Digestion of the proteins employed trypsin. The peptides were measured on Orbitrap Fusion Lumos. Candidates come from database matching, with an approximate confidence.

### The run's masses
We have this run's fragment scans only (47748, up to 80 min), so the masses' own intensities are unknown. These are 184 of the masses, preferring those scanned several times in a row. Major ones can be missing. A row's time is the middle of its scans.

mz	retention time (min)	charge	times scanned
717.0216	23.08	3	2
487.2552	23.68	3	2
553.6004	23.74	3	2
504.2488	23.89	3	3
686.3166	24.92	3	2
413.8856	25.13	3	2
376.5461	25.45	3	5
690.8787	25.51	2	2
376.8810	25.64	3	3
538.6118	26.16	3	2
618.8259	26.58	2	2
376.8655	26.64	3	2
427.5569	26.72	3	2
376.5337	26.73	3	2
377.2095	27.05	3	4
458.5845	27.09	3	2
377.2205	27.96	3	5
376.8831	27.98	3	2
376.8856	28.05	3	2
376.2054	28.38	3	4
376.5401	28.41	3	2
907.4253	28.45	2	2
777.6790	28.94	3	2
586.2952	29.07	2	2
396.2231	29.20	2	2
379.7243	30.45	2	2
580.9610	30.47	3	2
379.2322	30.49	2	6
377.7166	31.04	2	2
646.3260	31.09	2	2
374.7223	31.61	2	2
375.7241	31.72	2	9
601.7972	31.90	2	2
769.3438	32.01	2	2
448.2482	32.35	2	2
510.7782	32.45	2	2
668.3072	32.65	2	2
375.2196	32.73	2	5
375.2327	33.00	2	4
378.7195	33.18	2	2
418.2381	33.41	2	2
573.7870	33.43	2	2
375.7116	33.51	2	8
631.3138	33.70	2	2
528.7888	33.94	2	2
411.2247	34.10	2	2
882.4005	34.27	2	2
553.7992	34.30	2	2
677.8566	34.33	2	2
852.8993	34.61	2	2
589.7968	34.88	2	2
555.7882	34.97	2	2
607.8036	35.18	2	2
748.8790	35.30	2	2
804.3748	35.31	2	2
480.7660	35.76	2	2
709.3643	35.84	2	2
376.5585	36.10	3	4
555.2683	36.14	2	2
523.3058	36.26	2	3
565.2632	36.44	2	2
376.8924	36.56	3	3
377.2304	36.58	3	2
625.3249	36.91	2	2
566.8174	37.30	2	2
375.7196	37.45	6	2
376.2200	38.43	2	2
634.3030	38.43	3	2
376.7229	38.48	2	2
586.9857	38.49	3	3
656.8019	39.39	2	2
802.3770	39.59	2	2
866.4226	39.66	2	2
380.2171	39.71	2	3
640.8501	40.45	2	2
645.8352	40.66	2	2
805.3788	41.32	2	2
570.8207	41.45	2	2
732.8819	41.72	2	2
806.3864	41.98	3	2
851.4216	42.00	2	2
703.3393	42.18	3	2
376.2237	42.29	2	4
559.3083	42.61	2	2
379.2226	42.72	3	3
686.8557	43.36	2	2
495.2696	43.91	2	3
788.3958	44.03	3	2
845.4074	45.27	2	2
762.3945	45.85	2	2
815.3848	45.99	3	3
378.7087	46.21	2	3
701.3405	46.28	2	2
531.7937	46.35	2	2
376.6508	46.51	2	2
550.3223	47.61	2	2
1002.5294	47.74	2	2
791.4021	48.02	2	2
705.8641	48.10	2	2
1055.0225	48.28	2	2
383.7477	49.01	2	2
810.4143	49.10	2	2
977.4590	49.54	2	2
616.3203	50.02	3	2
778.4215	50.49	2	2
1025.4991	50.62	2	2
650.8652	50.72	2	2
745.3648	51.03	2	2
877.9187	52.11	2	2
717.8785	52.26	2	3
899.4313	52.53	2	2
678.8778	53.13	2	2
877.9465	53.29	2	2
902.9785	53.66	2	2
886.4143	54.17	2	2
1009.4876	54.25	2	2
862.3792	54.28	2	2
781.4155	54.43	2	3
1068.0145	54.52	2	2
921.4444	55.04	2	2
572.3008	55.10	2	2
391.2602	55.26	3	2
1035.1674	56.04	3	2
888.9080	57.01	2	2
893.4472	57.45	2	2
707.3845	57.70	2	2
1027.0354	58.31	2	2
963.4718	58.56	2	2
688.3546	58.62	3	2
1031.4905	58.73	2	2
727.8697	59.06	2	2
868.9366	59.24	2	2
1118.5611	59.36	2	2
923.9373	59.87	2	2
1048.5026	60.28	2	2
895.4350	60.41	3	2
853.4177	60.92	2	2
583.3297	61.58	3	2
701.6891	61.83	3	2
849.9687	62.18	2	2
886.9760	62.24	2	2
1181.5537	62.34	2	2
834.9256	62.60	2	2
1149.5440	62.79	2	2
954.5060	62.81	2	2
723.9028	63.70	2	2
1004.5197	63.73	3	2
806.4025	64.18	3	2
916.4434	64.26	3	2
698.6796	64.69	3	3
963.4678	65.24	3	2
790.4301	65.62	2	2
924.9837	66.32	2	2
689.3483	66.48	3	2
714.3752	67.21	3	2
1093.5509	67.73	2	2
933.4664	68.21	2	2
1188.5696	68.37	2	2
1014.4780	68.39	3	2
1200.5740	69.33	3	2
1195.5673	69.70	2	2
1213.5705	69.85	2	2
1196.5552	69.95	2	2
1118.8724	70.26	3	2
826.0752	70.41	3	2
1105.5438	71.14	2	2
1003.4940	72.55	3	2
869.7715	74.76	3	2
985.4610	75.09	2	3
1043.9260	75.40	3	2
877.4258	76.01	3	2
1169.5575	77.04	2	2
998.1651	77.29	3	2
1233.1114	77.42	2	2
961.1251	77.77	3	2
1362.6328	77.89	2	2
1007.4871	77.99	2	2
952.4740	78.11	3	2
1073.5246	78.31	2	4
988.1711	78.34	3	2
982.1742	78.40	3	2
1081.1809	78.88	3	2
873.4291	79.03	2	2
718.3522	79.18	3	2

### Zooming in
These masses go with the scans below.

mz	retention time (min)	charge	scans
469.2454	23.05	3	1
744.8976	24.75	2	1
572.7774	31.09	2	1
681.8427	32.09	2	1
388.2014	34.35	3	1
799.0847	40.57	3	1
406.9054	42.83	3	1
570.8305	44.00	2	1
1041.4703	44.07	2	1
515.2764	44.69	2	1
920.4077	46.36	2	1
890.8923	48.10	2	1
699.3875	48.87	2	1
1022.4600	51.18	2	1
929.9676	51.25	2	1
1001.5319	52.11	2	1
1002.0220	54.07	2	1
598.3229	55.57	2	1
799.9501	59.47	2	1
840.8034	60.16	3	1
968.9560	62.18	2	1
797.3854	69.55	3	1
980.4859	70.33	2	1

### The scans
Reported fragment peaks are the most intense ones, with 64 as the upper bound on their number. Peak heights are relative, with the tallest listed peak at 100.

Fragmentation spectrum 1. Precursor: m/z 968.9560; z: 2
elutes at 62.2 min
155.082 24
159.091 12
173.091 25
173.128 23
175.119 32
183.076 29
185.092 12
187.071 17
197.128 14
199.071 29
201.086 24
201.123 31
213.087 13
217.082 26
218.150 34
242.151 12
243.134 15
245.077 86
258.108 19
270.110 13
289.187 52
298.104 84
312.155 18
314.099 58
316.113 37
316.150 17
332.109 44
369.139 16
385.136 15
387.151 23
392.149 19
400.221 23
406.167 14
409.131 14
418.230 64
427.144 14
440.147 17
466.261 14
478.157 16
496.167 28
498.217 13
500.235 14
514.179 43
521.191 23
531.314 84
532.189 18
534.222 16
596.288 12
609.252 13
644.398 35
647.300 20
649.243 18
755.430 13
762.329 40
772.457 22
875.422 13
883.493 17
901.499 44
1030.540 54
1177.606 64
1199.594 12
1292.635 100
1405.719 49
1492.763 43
Match: EADESLN[Deamidated]FEEQILEAAK
Assignment confidence: 99%
Marked peaks: a2 173.091; b2-H2O 183.076; int(AD) 187.071; int(ES-H2O) 199.071; b2 201.086; y2-NH3 201.123; int(ES) 217.082; y2 218.150; int(QI) 242.151; int(LE) 243.134; int(DE) 245.077; int(EQ) 258.108; y3 289.187; b3-H2O 298.104; int(DES-H2O) 314.099; b3 316.113; int(SLN[Deamidated]) 316.150; int(DES) 332.109; int(EEQ-H2O) 369.139; int(EEQ) 387.151; y4-H2O 400.221; y4 418.230; b4-H2O 427.144; int(EEQI) 500.235; b5-H2O 514.179; int(N[Deamidated]FEE) 521.191; y5 531.314; b5 532.189; int(FEEQ) 534.222; y6 644.398; y7-NH3 755.430; y7 772.457; y8-H2O 883.493; y8 901.499; y9 1030.540; y10 1177.606; y11 1292.635; y12 1405.719; y13 1492.763

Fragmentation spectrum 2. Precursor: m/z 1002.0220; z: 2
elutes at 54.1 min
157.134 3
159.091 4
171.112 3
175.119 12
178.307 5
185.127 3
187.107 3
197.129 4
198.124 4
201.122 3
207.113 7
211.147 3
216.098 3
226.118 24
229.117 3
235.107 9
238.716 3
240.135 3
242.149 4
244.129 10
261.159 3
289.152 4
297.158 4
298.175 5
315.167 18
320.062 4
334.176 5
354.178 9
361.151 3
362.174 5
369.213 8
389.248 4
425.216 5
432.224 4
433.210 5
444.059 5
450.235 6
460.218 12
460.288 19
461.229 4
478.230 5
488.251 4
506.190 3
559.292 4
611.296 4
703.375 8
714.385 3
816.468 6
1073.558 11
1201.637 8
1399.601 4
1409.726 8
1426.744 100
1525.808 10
Match: GSVAYVPQQAWIQN[Deamidated]ATLR
Assignment confidence: 95%
Marked peaks: imm W 159.091; int(VA) 171.112; y1 175.119; int(SV) 187.107; int(VP) 197.129; int(AY-CO) 207.113; b3-H2O 226.118; int(AY) 235.107; int(IQ) 242.149; b3 244.129; b4-H2O 297.158; b4 315.167; int(VAY) 334.176; int(PQQ) 354.178; y3 389.248; int(PQQA) 425.216; a5 450.235; b5-H2O 460.218; y4 460.288; b5 478.230; int(YVPQ) 488.251; b6-H2O 559.292; int(PQQAW) 611.296; y6 703.375; y7 816.468; y9 1073.558; y10 1201.637; y12-NH3 1409.726; y12 1426.744; y13 1525.808

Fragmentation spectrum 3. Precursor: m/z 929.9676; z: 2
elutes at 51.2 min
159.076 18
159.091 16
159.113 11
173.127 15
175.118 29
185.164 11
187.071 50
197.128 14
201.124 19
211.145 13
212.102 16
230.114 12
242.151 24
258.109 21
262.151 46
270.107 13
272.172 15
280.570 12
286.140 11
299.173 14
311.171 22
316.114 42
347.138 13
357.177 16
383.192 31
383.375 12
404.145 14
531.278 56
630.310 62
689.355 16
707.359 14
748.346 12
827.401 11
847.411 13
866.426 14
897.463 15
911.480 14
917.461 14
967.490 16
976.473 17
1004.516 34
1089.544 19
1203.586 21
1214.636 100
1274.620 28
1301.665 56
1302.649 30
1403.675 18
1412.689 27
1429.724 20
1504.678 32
Match: GEEIQSPLSVEQALDSR via the M+1 peak
Assignment confidence: 99%
Marked peaks: a2 159.076; y1 175.118; b2 187.071; y2 262.151; b3 316.114; int(VEQ) 357.177; y6 689.355; y8 917.461; y11 1214.636; y12 1301.665; y13-NH3 1412.689; y13 1429.724

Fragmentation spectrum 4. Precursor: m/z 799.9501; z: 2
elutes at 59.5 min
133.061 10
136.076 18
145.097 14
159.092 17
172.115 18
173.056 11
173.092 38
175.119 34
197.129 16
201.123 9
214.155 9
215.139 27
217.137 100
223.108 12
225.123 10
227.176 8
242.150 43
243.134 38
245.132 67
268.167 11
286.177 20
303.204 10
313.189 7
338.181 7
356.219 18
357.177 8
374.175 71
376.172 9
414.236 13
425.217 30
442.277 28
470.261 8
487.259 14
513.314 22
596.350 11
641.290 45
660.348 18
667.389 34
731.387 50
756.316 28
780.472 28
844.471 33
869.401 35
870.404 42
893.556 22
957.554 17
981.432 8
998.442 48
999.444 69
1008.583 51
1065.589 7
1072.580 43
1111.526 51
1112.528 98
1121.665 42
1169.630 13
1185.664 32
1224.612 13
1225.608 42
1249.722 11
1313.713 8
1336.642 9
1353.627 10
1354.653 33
Match: TALQLDLLAM[Oxidation]APGLR
Assignment confidence: 99%
Marked peaks: a2 145.097; b2 173.092; y1 175.119; b3-H2O 268.167; b3 286.177; int(ALQ) 313.189; int(QLD) 357.177; b4 414.236; y4 442.277; int(LQLD) 470.261; y5 513.314; y6-CH4SO 596.350; y6 660.348; y7-CH4SO 667.389; y7 731.387; y8-CH4SO 780.472; y8 844.471; y9-CH4SO 893.556; y9 957.554; y10-CH4SO 1008.583; y10 1072.580; y11-CH4SO 1121.665; y11 1185.664; y12-CH4SO 1249.722; y12 1313.713

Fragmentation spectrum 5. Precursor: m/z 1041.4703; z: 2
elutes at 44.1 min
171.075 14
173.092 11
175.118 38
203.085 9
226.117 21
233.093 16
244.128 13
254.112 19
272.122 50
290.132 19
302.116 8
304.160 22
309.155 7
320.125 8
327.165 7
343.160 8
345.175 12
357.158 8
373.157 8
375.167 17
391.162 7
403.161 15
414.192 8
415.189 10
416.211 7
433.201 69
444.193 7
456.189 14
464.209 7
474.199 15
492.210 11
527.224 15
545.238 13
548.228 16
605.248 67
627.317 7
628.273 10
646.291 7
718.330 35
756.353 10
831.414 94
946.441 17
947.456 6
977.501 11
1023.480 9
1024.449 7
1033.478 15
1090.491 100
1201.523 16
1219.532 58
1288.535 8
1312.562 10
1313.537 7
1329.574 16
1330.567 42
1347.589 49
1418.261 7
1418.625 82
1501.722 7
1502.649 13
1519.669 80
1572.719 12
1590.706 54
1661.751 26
Match: TSTMAATAQEGSDLLGDEER
Assignment confidence: 99%
Marked peaks: b2-H2O 171.075; int(AT) 173.092; y1 175.118; int(MA) 203.085; int(AAT-H2O) 226.117; int(TM) 233.093; int(AAT) 244.128; b3-H2O 272.122; b3 290.132; int(STM-H2O) 302.116; y2 304.160; int(STM) 320.125; int(TMAA) 375.167; int(STMA) 391.162; b4-H2O 403.161; y3-H2O 415.189; y3 433.201; b5-H2O 474.199; b5 492.210; b6-H2O 545.238; y4 548.228; y5 605.248; y6 718.330; y7 831.414; y8 946.441; y9 1033.478; y10 1090.491; y11-H2O 1201.523; y11 1219.532; y12-H2O 1329.574; y12-NH3 1330.567; y12 1347.589; y13 1418.625; y14-NH3 1502.649; y14 1519.669; y15-H2O 1572.719; y15 1590.706; y16 1661.751

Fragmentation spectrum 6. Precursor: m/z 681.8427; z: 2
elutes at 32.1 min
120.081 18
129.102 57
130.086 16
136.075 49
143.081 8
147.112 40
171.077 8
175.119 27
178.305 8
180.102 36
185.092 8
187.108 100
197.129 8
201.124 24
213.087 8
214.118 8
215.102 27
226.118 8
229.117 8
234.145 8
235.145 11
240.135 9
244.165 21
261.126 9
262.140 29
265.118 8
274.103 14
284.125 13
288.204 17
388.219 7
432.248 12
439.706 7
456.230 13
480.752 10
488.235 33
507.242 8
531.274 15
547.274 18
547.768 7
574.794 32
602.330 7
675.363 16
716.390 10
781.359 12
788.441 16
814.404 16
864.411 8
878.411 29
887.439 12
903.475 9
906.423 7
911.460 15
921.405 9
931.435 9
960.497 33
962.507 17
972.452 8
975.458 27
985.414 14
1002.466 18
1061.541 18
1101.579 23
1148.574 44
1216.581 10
Match: DVSTGDLKDAVN[Deamidated]K
Assignment confidence: 99%
Marked peaks: y1-H2O 129.102; y1-NH3 130.086; y1 147.112; a2 187.108; int(DL-CO) 201.124; b2 215.102; int(DL) 229.117; y2 262.140; int(TGD) 274.103; b3-H2O 284.125; y4 432.248; y9²⁺ 480.752; y10²⁺ 531.274; y5 547.274; y11²⁺ 574.794; y6 675.363; y7 788.441; y8 903.475; b9 931.435; y9 960.497; b10 1002.466; y10 1061.541; y11 1148.574; b12 1216.581

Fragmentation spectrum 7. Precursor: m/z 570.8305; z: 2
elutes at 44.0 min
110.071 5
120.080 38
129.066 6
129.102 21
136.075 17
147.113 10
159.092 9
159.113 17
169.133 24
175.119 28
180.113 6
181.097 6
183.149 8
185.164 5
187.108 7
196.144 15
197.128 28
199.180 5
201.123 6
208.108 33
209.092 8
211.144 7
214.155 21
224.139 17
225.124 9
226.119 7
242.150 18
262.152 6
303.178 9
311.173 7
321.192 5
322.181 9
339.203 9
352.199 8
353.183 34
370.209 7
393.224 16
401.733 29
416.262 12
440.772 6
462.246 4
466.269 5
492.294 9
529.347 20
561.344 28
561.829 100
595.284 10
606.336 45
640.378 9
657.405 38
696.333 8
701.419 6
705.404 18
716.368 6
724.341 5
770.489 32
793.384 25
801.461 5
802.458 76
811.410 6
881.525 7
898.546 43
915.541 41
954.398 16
Match: QPLPVNVAFR
Assignment confidence: 99%
Marked peaks: imm F 120.080; int(PV-CO) 169.133; y1 175.119; int(PL-CO) 183.149; int(PV) 197.128; b2-H2O 208.108; b2-NH3 209.092; int(PL) 211.144; b2 226.119; int(PVN) 311.173; b3-H2O 321.192; b3 339.203; y3 393.224; y7²⁺ 401.733; y4 492.294; prec-H2O²⁺ 561.829; y5 606.336; y6 705.404; b8-H2O 801.461; y7 802.458; y8 915.541

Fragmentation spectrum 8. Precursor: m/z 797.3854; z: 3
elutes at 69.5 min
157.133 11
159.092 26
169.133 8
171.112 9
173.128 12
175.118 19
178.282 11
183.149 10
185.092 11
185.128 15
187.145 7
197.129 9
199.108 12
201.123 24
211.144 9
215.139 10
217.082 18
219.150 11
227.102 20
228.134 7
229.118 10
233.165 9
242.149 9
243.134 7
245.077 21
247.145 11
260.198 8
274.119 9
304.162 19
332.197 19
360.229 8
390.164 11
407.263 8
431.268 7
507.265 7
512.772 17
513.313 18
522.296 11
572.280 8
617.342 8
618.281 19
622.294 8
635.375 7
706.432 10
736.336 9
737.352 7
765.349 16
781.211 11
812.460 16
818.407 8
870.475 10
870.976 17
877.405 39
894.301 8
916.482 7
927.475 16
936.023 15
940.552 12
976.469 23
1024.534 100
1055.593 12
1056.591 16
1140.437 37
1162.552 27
Match: unknown

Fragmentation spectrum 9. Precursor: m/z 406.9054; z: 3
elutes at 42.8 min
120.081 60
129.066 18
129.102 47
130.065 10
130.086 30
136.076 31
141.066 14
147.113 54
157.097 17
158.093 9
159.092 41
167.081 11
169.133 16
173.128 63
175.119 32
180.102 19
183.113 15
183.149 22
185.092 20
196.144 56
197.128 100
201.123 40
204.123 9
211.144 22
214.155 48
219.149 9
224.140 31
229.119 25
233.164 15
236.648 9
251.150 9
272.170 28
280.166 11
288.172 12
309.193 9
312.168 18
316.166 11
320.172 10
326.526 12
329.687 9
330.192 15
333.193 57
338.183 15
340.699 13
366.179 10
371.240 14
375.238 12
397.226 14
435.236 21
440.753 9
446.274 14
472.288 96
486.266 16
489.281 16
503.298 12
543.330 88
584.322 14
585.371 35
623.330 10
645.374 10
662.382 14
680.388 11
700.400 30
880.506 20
Match: QLPSLHPLWK
Assignment confidence: 99%
Marked peaks: y1-H2O 129.102; y1-NH3 130.086; y1 147.113; imm W 159.092; a2 214.155; b2-H2O 224.140; y4²⁺ 272.170; y2-NH3 316.166; int(SLH-H2O) 320.172; y8³⁺ 326.526; b6-H2O²⁺ 329.687; y2 333.193; int(SLH) 338.183; y5²⁺ 340.699; int(PLW) 397.226; int(PSLH) 435.236; y7²⁺ 440.753; y3 446.274; y8²⁺ 489.281; y4 543.330; int(PSLHPL) 645.374; y5 680.388; y7 880.506

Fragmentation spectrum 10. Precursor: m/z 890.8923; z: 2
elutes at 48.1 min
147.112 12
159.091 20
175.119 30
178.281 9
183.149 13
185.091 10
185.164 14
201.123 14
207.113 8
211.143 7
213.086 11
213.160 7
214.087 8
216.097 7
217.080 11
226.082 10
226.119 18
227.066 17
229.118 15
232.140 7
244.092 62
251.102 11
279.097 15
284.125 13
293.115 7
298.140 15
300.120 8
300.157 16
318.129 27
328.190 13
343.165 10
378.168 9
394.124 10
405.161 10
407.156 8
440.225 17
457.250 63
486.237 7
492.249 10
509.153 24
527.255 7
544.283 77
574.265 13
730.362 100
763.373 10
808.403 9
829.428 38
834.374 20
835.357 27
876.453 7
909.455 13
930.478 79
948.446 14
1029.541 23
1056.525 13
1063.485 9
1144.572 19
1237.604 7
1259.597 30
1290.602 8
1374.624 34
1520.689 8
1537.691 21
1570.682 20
Match: N[Deamidated]QYDN[Deamidated]DVTVWSPQGR
Assignment confidence: 95%
Could also be: NQ[Deamidated]YDN[Deamidated]DVTVWSPQGR (5%)
Too few site-determining ions to place the modification firmly.
Marked peaks (first sequence): imm W 159.091; y1 175.119; int(SP) 185.091; int(VT) 201.123; a2 216.097; b2-H2O 226.082; int(PQ) 226.119; b2-NH3 227.066; y2 232.140; b2 244.092; int(YD-CO) 251.102; int(YD) 279.097; int(YDN[Deamidated]) 394.124; b3 407.156; y4-NH3 440.225; y4 457.250; int(YDN[Deamidated]D) 509.153; y5-NH3 527.255; y5 544.283; y6 730.362; y7 829.428; y8 930.478; y9 1029.541; y10 1144.572; y11 1259.597; y12 1374.624; y13 1537.691

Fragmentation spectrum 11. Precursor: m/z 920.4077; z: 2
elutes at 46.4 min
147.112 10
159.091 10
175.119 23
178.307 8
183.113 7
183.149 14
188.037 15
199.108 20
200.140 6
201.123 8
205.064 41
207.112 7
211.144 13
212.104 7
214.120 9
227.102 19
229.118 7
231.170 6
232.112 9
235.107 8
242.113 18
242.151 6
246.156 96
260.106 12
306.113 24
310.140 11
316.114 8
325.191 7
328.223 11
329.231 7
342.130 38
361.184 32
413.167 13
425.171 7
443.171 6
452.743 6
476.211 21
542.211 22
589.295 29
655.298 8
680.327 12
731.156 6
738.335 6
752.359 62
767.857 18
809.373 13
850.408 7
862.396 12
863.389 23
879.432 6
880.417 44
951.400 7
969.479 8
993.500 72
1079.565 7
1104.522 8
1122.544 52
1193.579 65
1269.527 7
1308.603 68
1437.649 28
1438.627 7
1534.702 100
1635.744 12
Match: GM[Oxidation]TPEDAELQYLDN[Deamidated]AR
Assignment confidence: 99%
Marked peaks: y1 175.119; int(TP) 199.108; int(LD-CO) 201.123; b2 205.064; int(PE) 227.102; int(LD) 229.118; b3-CH4SO 242.113; int(LQ) 242.151; y2 246.156; b3 306.113; int(EDA) 316.114; int(PED) 342.130; y3 361.184; int(PEDA) 413.167; y4 476.211; int(PEDAE) 542.211; y5 589.295; int(PEDAEL) 655.298; y6 752.359; y13²⁺ 767.857; y14-H2O²⁺ 809.373; y7-NH3 863.389; y7 880.417; y8 993.500; y9 1122.544; y10 1193.579; y11 1308.603; y12 1437.649; y13 1534.702; y14 1635.744

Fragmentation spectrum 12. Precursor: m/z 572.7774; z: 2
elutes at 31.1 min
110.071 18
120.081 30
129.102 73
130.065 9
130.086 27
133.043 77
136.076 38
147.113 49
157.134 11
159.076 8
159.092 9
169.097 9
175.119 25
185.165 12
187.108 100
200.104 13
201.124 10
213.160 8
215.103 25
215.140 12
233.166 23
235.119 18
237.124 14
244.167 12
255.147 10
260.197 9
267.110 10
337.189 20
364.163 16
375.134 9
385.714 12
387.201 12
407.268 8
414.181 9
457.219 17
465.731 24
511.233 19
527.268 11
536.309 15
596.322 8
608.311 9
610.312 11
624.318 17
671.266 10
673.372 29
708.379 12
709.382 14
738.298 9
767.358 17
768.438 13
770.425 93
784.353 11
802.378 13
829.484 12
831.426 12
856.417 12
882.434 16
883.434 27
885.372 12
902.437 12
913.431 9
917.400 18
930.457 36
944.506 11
Match: DVC[Carbamidomethyl]PHEFIK
Assignment confidence: 99%
Marked peaks: imm H 110.071; imm F 120.081; y1-H2O 129.102; y1-NH3 130.086; imm C(cam) 133.043; y1 147.113; a2 187.108; b2 215.103; int(PH) 235.119; y2 260.197; int(HE) 267.110; y5²⁺ 337.189; int(PHE) 364.163; b3 375.134; y6²⁺ 385.714; y3 407.268; int(HEF) 414.181; y7-NH3²⁺ 457.219; y7²⁺ 465.731; int(PHEF) 511.233; int(HEFI) 527.268; y4 536.309; int(PHEFI) 624.318; y5 673.372; b6 738.298; y6 770.425; b7 885.372; y7-NH3 913.431; y7 930.457

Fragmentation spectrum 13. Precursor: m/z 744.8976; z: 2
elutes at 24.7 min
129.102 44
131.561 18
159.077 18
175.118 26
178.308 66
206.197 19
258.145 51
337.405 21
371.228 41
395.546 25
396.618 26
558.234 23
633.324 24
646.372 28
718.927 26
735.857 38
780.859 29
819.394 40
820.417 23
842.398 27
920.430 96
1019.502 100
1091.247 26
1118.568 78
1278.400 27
Match: TGVLVVTGEHSPHR
Assignment confidence: 99%
Marked peaks: b2 159.077; y1 175.118; b3 258.145; b4 371.228; y5 633.324; y7 819.394; y8 920.430; y9 1019.502; y10 1118.568

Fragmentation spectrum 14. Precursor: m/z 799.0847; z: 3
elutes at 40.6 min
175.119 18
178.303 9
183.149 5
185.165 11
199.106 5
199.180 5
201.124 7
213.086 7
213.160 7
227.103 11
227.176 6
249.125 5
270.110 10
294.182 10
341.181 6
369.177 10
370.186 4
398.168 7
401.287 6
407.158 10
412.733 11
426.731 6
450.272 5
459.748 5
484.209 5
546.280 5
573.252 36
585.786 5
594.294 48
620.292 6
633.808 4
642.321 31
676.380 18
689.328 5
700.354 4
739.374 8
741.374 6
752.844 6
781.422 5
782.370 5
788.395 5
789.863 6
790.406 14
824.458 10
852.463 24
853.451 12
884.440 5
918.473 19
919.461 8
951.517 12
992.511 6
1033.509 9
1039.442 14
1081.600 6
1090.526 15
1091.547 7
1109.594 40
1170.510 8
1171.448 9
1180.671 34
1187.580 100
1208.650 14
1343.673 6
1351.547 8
Match: IQREDPLVTGVPGN[Deamidated]QNPFKER
Assignment confidence: 80%
Could also be: IQREDPLVTGVPGNQN[Deamidated]PFKER (15%)
Too few site-determining ions to place the modification firmly.
Marked peaks (first sequence): y1 175.119; int(LV-CO) 185.165; int(VT) 201.124; int(DP) 213.086; int(LV) 213.160; int(PGN[Deamidated]) 270.110; int(VPGN[Deamidated]) 369.177; b6²⁺ 370.186; int(PGN[Deamidated]Q) 398.168; b7²⁺ 426.731; y7²⁺ 459.748; y10-NH3²⁺ 585.786; y10²⁺ 594.294; b5 642.321; y5 676.380; b6 739.374; y6 790.406; a7 824.458; b7 852.463; y7 918.473; b8 951.517; y8 1033.509; a10 1081.600; y9 1090.526; b10 1109.594; a11 1180.671; y10 1187.580; b11 1208.650; y12 1343.673

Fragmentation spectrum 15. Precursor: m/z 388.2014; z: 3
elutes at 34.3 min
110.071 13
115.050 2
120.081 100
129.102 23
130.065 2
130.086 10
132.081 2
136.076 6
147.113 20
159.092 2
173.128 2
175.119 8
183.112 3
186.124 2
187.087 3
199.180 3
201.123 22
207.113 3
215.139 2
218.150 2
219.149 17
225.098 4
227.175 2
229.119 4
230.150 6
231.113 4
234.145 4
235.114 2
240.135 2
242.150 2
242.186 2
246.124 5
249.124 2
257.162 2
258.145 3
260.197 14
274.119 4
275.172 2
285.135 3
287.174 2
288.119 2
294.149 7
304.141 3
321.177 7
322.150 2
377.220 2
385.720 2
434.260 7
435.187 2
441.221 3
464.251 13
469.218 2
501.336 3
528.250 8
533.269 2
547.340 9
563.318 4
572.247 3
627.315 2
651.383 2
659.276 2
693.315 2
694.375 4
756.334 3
Match: FPSHFTADLK
Assignment confidence: 90%
Marked peaks: imm H 110.071; imm F 120.081; y1-H2O 129.102; y1-NH3 130.086; y1 147.113; int(DL-CO) 201.123; int(SH) 225.098; int(DL) 229.119; int(FT-H2O) 231.113; b4²⁺ 235.114; y2-H2O 242.186; int(FT) 249.124; y2 260.197; int(HF) 285.135; int(TAD) 288.119; int(PSH-H2O) 304.141; int(PSH) 322.150; int(FTAD) 435.187; a4 441.221; b4 469.218; y6 694.375

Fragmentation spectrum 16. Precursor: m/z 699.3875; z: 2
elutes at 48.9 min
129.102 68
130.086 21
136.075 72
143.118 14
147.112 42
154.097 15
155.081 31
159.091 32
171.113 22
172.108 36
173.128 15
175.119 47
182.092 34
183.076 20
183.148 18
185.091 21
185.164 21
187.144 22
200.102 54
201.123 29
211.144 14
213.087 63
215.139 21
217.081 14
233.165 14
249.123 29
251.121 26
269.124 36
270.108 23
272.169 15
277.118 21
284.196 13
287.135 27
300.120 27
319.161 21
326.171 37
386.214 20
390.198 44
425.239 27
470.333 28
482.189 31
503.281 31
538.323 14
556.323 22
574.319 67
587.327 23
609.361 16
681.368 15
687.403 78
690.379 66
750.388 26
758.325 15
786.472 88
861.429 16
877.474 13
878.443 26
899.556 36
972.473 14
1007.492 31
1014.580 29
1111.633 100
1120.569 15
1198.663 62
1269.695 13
Match: QASPN[Deamidated]IVIALAGN[Deamidated]K
Assignment confidence: 99%
Marked peaks: y1-H2O 129.102; y1-NH3 130.086; y1 147.112; a2 172.108; b2-H2O 182.092; b2-NH3 183.076; int(SP) 185.091; b2 200.102; int(PN[Deamidated]) 213.087; b3-H2O 269.124; b3-NH3 270.108; int(VIA) 284.196; b3 287.135; int(SPN[Deamidated]) 300.120; y3 319.161; int(PN[Deamidated]I) 326.171; y4 390.198; int(PN[Deamidated]IV) 425.239; b5-NH3 482.189; y5 503.281; int(PN[Deamidated]IVI) 538.323; y11²⁺ 556.323; y6 574.319; int(PN[Deamidated]IVIA) 609.361; y7 687.403; prec-H2O²⁺ 690.379; y8 786.472; b9-H2O 877.474; y9 899.556; y10 1014.580; y11 1111.633; y12 1198.663; y13 1269.695

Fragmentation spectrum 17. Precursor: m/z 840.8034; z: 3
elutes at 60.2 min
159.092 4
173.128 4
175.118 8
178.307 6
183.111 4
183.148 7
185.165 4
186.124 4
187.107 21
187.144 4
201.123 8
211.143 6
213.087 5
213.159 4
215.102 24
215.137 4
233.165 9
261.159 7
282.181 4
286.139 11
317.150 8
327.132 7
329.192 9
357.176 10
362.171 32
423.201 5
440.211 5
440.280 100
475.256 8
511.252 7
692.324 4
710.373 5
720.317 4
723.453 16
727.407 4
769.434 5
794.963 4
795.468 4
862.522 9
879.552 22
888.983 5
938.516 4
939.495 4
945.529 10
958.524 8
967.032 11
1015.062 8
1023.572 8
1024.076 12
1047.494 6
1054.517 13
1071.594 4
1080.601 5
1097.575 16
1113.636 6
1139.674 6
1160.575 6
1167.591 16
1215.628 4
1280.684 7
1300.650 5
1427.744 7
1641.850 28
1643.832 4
Match: N[Deamidated]VFIIGATN[Deamidated]RPDIIDPAILRPGR
Assignment confidence: 90%
Marked peaks: y1 175.118; a2 187.107; int(PD) 213.087; b2 215.102; int(FI-CO) 233.165; int(FI) 261.159; int(PAI) 282.181; y3 329.192; b3 362.171; y8²⁺ 440.280; b4 475.256; y21³⁺ 769.434; y14²⁺ 794.963; y14²⁺+i 795.468; y8-NH3 862.522; y8 879.552; y17²⁺ 938.516; y18-NH3²⁺ 958.524; y18²⁺ 967.032; y19-NH3²⁺ 1015.062; y19²⁺ 1023.572; y19²⁺+i 1024.076; y20-NH3²⁺ 1071.594; b12 1300.650; b15 1641.850

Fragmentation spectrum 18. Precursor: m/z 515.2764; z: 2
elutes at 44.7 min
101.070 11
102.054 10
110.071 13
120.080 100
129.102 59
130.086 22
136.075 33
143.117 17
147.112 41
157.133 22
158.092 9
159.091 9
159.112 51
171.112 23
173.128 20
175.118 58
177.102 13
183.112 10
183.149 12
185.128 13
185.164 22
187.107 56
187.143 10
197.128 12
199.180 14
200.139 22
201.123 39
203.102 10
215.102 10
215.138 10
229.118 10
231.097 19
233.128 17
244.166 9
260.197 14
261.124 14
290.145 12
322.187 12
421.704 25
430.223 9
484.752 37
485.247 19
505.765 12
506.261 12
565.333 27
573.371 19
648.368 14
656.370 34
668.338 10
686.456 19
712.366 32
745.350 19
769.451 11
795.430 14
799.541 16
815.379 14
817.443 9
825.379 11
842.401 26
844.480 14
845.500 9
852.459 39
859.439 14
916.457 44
Match: LGFM[Oxidation]SAFIK
Assignment confidence: 99%
Marked peaks: imm F 120.080; y1-H2O 129.102; y1-NH3 130.086; a2 143.117; y1 147.112; b2 171.112; y2 260.197; y7-NH3²⁺ 421.704; y7²⁺ 430.223; y5 565.333; y6-CH4SO 648.368; y6 712.366; y7-NH3 842.401; y8-CH4SO 852.459; y7 859.439; y8 916.457

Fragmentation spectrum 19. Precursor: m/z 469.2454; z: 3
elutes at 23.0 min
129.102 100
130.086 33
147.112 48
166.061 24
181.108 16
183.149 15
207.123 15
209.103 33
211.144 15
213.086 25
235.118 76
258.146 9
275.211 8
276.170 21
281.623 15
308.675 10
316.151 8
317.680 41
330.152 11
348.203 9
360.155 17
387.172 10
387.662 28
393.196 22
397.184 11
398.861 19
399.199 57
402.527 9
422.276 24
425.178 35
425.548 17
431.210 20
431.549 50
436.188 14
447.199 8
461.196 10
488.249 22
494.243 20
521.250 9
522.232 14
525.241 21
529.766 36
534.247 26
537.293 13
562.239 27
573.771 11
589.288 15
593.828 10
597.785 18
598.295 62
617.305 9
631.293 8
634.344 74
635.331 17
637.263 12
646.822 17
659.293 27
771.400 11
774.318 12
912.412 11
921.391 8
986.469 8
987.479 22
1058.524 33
Match: IPHASEHPDFKK
Assignment confidence: 99%
Marked peaks: y1-H2O 129.102; y1-NH3 130.086; y1 147.112; a2 183.149; b2 211.144; y2 275.211; y5-H2O²⁺ 308.675; y5²⁺ 317.680; b3 348.203; int(PDF) 360.155; y10³⁺ 399.199; y3 422.276; int(HASE) 425.178; y11³⁺ 431.549; int(PDFK) 488.249; y8²⁺ 494.243; y9-NH3²⁺ 521.250; int(PHASE) 522.232; y9²⁺ 529.766; y10-H2O²⁺ 589.288; y10²⁺ 598.295; b6-H2O 617.305; y11²⁺ 646.822; y8 987.479; y9 1058.524

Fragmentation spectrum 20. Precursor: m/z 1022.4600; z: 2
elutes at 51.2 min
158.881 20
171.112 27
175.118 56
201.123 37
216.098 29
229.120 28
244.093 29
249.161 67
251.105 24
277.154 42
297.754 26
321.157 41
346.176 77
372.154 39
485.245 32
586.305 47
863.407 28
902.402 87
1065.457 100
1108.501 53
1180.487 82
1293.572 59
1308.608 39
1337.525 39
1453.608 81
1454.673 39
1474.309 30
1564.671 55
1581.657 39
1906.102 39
Match: IYSVQC[Carbamidomethyl]LN[Deamidated]YGGSDTFYR
Assignment confidence: 99%
Marked peaks: y1 175.118; a2 249.161; b2 277.154; y2-NH3 321.157; b3-H2O 346.176; y3 485.245; y8 902.402; y9 1065.457; y10 1180.487; y11 1293.572; y12 1453.608; y13 1581.657

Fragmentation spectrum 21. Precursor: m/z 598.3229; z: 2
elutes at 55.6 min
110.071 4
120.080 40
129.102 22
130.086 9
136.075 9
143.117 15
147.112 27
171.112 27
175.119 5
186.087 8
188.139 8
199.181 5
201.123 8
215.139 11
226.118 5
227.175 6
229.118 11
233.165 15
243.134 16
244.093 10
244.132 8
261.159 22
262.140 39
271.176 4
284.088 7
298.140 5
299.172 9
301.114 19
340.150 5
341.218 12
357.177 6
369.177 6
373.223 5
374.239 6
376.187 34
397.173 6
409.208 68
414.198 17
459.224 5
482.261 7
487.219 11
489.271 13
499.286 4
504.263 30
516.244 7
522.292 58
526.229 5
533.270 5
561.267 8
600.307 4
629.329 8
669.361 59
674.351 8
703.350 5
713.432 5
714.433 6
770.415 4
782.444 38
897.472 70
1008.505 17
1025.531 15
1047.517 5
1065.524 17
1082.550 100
Match: LGQDLFLFN[Deamidated]K
Assignment confidence: 98%
Marked peaks: imm F 120.080; y1-H2O 129.102; y1-NH3 130.086; a2 143.117; y1 147.112; b2 171.112; int(GQ) 186.087; int(DL-CO) 201.123; int(DL) 229.118; int(LF-CO) 233.165; int(QD) 244.093; int(LF) 261.159; y2 262.140; a3 271.176; b3 299.172; int(GQD) 301.114; int(QDL) 357.177; int(DLF) 376.187; b4-NH3 397.173; y3 409.208; b4 414.198; int(DLFL) 489.271; y8-H2O²⁺ 504.263; y4 522.292; y9-NH3²⁺ 533.270; y5 669.361; b6 674.351; b7-NH3 770.415; y6 782.444; y7 897.472; y8-NH3 1008.505; y8 1025.531; y9-NH3 1065.524; y9 1082.550

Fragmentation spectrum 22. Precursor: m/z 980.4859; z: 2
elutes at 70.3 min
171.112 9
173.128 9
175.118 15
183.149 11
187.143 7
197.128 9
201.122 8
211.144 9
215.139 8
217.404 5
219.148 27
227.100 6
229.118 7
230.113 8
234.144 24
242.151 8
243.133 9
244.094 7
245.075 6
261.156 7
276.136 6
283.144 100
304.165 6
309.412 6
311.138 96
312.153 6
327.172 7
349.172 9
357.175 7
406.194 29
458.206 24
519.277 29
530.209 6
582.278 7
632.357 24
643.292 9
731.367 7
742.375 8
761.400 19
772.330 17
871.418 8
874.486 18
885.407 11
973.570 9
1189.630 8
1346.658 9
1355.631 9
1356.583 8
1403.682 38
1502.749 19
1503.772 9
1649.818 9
Match: FYFVGDEDLLEIIGN[Deamidated]SK
Assignment confidence: 99%
Marked peaks: int(IG) 171.112; int(DL-CO) 201.122; int(LE-CO) 215.139; int(DL) 229.118; y2 234.144; int(LE) 243.133; int(DE) 245.075; a2 283.144; int(FVG) 304.165; b2 311.138; y3 349.172; y4 406.194; b3 458.206; y5 519.277; y6 632.357; y7 761.400; y8 874.486; y12 1346.658; y13 1403.682; y14 1502.749; y15 1649.818

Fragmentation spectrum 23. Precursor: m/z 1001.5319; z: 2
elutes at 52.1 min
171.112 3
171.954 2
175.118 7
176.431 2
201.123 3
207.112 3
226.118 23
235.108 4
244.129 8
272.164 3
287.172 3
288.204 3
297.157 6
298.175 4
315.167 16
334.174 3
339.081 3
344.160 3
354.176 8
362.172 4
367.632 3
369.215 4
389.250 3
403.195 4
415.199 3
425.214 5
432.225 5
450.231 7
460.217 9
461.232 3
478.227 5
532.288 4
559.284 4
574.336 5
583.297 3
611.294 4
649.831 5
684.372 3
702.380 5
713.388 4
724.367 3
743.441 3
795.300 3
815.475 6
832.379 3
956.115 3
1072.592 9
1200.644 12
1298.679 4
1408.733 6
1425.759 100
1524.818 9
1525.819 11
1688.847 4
Relative to scan 2, this peptide measures about 0.98 Da lighter. The peaks in common include scan 2's b3, b4, b5, y1 and y3. Moved by the same mass: that scan's y6 to 702.380, y7 to 815.475, y9 to 1072.592, y10 to 1200.644, y12 to 1425.759.
Match: GSVAYVPQQAWIQNATLR
Assignment confidence: 99%
Marked peaks: int(VA) 171.112; y1 175.118; int(AY-CO) 207.112; b3-H2O 226.118; int(AY) 235.108; b3 244.129; a4 287.172; y2 288.204; b4-H2O 297.157; b4 315.167; int(VAY) 334.174; int(PQQ) 354.176; y3 389.250; int(PQQA) 425.214; a5 450.231; b5-H2O 460.217; b5 478.227; b6-H2O 559.284; y5 574.336; int(PQQAW) 611.294; y6-H2O 684.372; y6 702.380; y12²⁺ 713.388; y7 815.475; y9 1072.592; y10 1200.644; y12-NH3 1408.733; y12 1425.759; y13 1524.818; y13+i 1525.819

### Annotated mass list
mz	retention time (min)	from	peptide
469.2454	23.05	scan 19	IPHASEHPDFKK
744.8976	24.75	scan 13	TGVLVVTGEHSPHR
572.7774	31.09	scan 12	DVC[Carbamidomethyl]PHEFIK
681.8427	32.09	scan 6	DVSTGDLKDAVN[Deamidated]K
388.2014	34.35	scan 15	FPSHFTADLK
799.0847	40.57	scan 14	IQREDPLVTGVPGN[Deamidated]QNPFKER (site uncertain)
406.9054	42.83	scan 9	QLPSLHPLWK
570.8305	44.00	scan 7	QPLPVNVAFR
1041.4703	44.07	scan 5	TSTMAATAQEGSDLLGDEER
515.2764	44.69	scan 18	LGFM[Oxidation]SAFIK
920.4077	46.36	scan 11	GM[Oxidation]TPEDAELQYLDN[Deamidated]AR
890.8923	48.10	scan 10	N[Deamidated]QYDN[Deamidated]DVTVWSPQGR (site uncertain)
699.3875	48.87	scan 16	QASPN[Deamidated]IVIALAGN[Deamidated]K
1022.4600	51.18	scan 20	IYSVQC[Carbamidomethyl]LN[Deamidated]YGGSDTFYR
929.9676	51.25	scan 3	GEEIQSPLSVEQALDSR via the M+1 peak
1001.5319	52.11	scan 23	GSVAYVPQQAWIQNATLR
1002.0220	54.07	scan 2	GSVAYVPQQAWIQN[Deamidated]ATLR
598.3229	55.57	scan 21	LGQDLFLFN[Deamidated]K
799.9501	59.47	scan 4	TALQLDLLAM[Oxidation]APGLR
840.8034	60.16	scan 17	N[Deamidated]VFIIGATN[Deamidated]RPDIIDPAILRPGR
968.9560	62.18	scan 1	EADESLN[Deamidated]FEEQILEAAK
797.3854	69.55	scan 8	not assigned
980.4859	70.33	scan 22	FYFVGDEDLLEIIGN[Deamidated]SK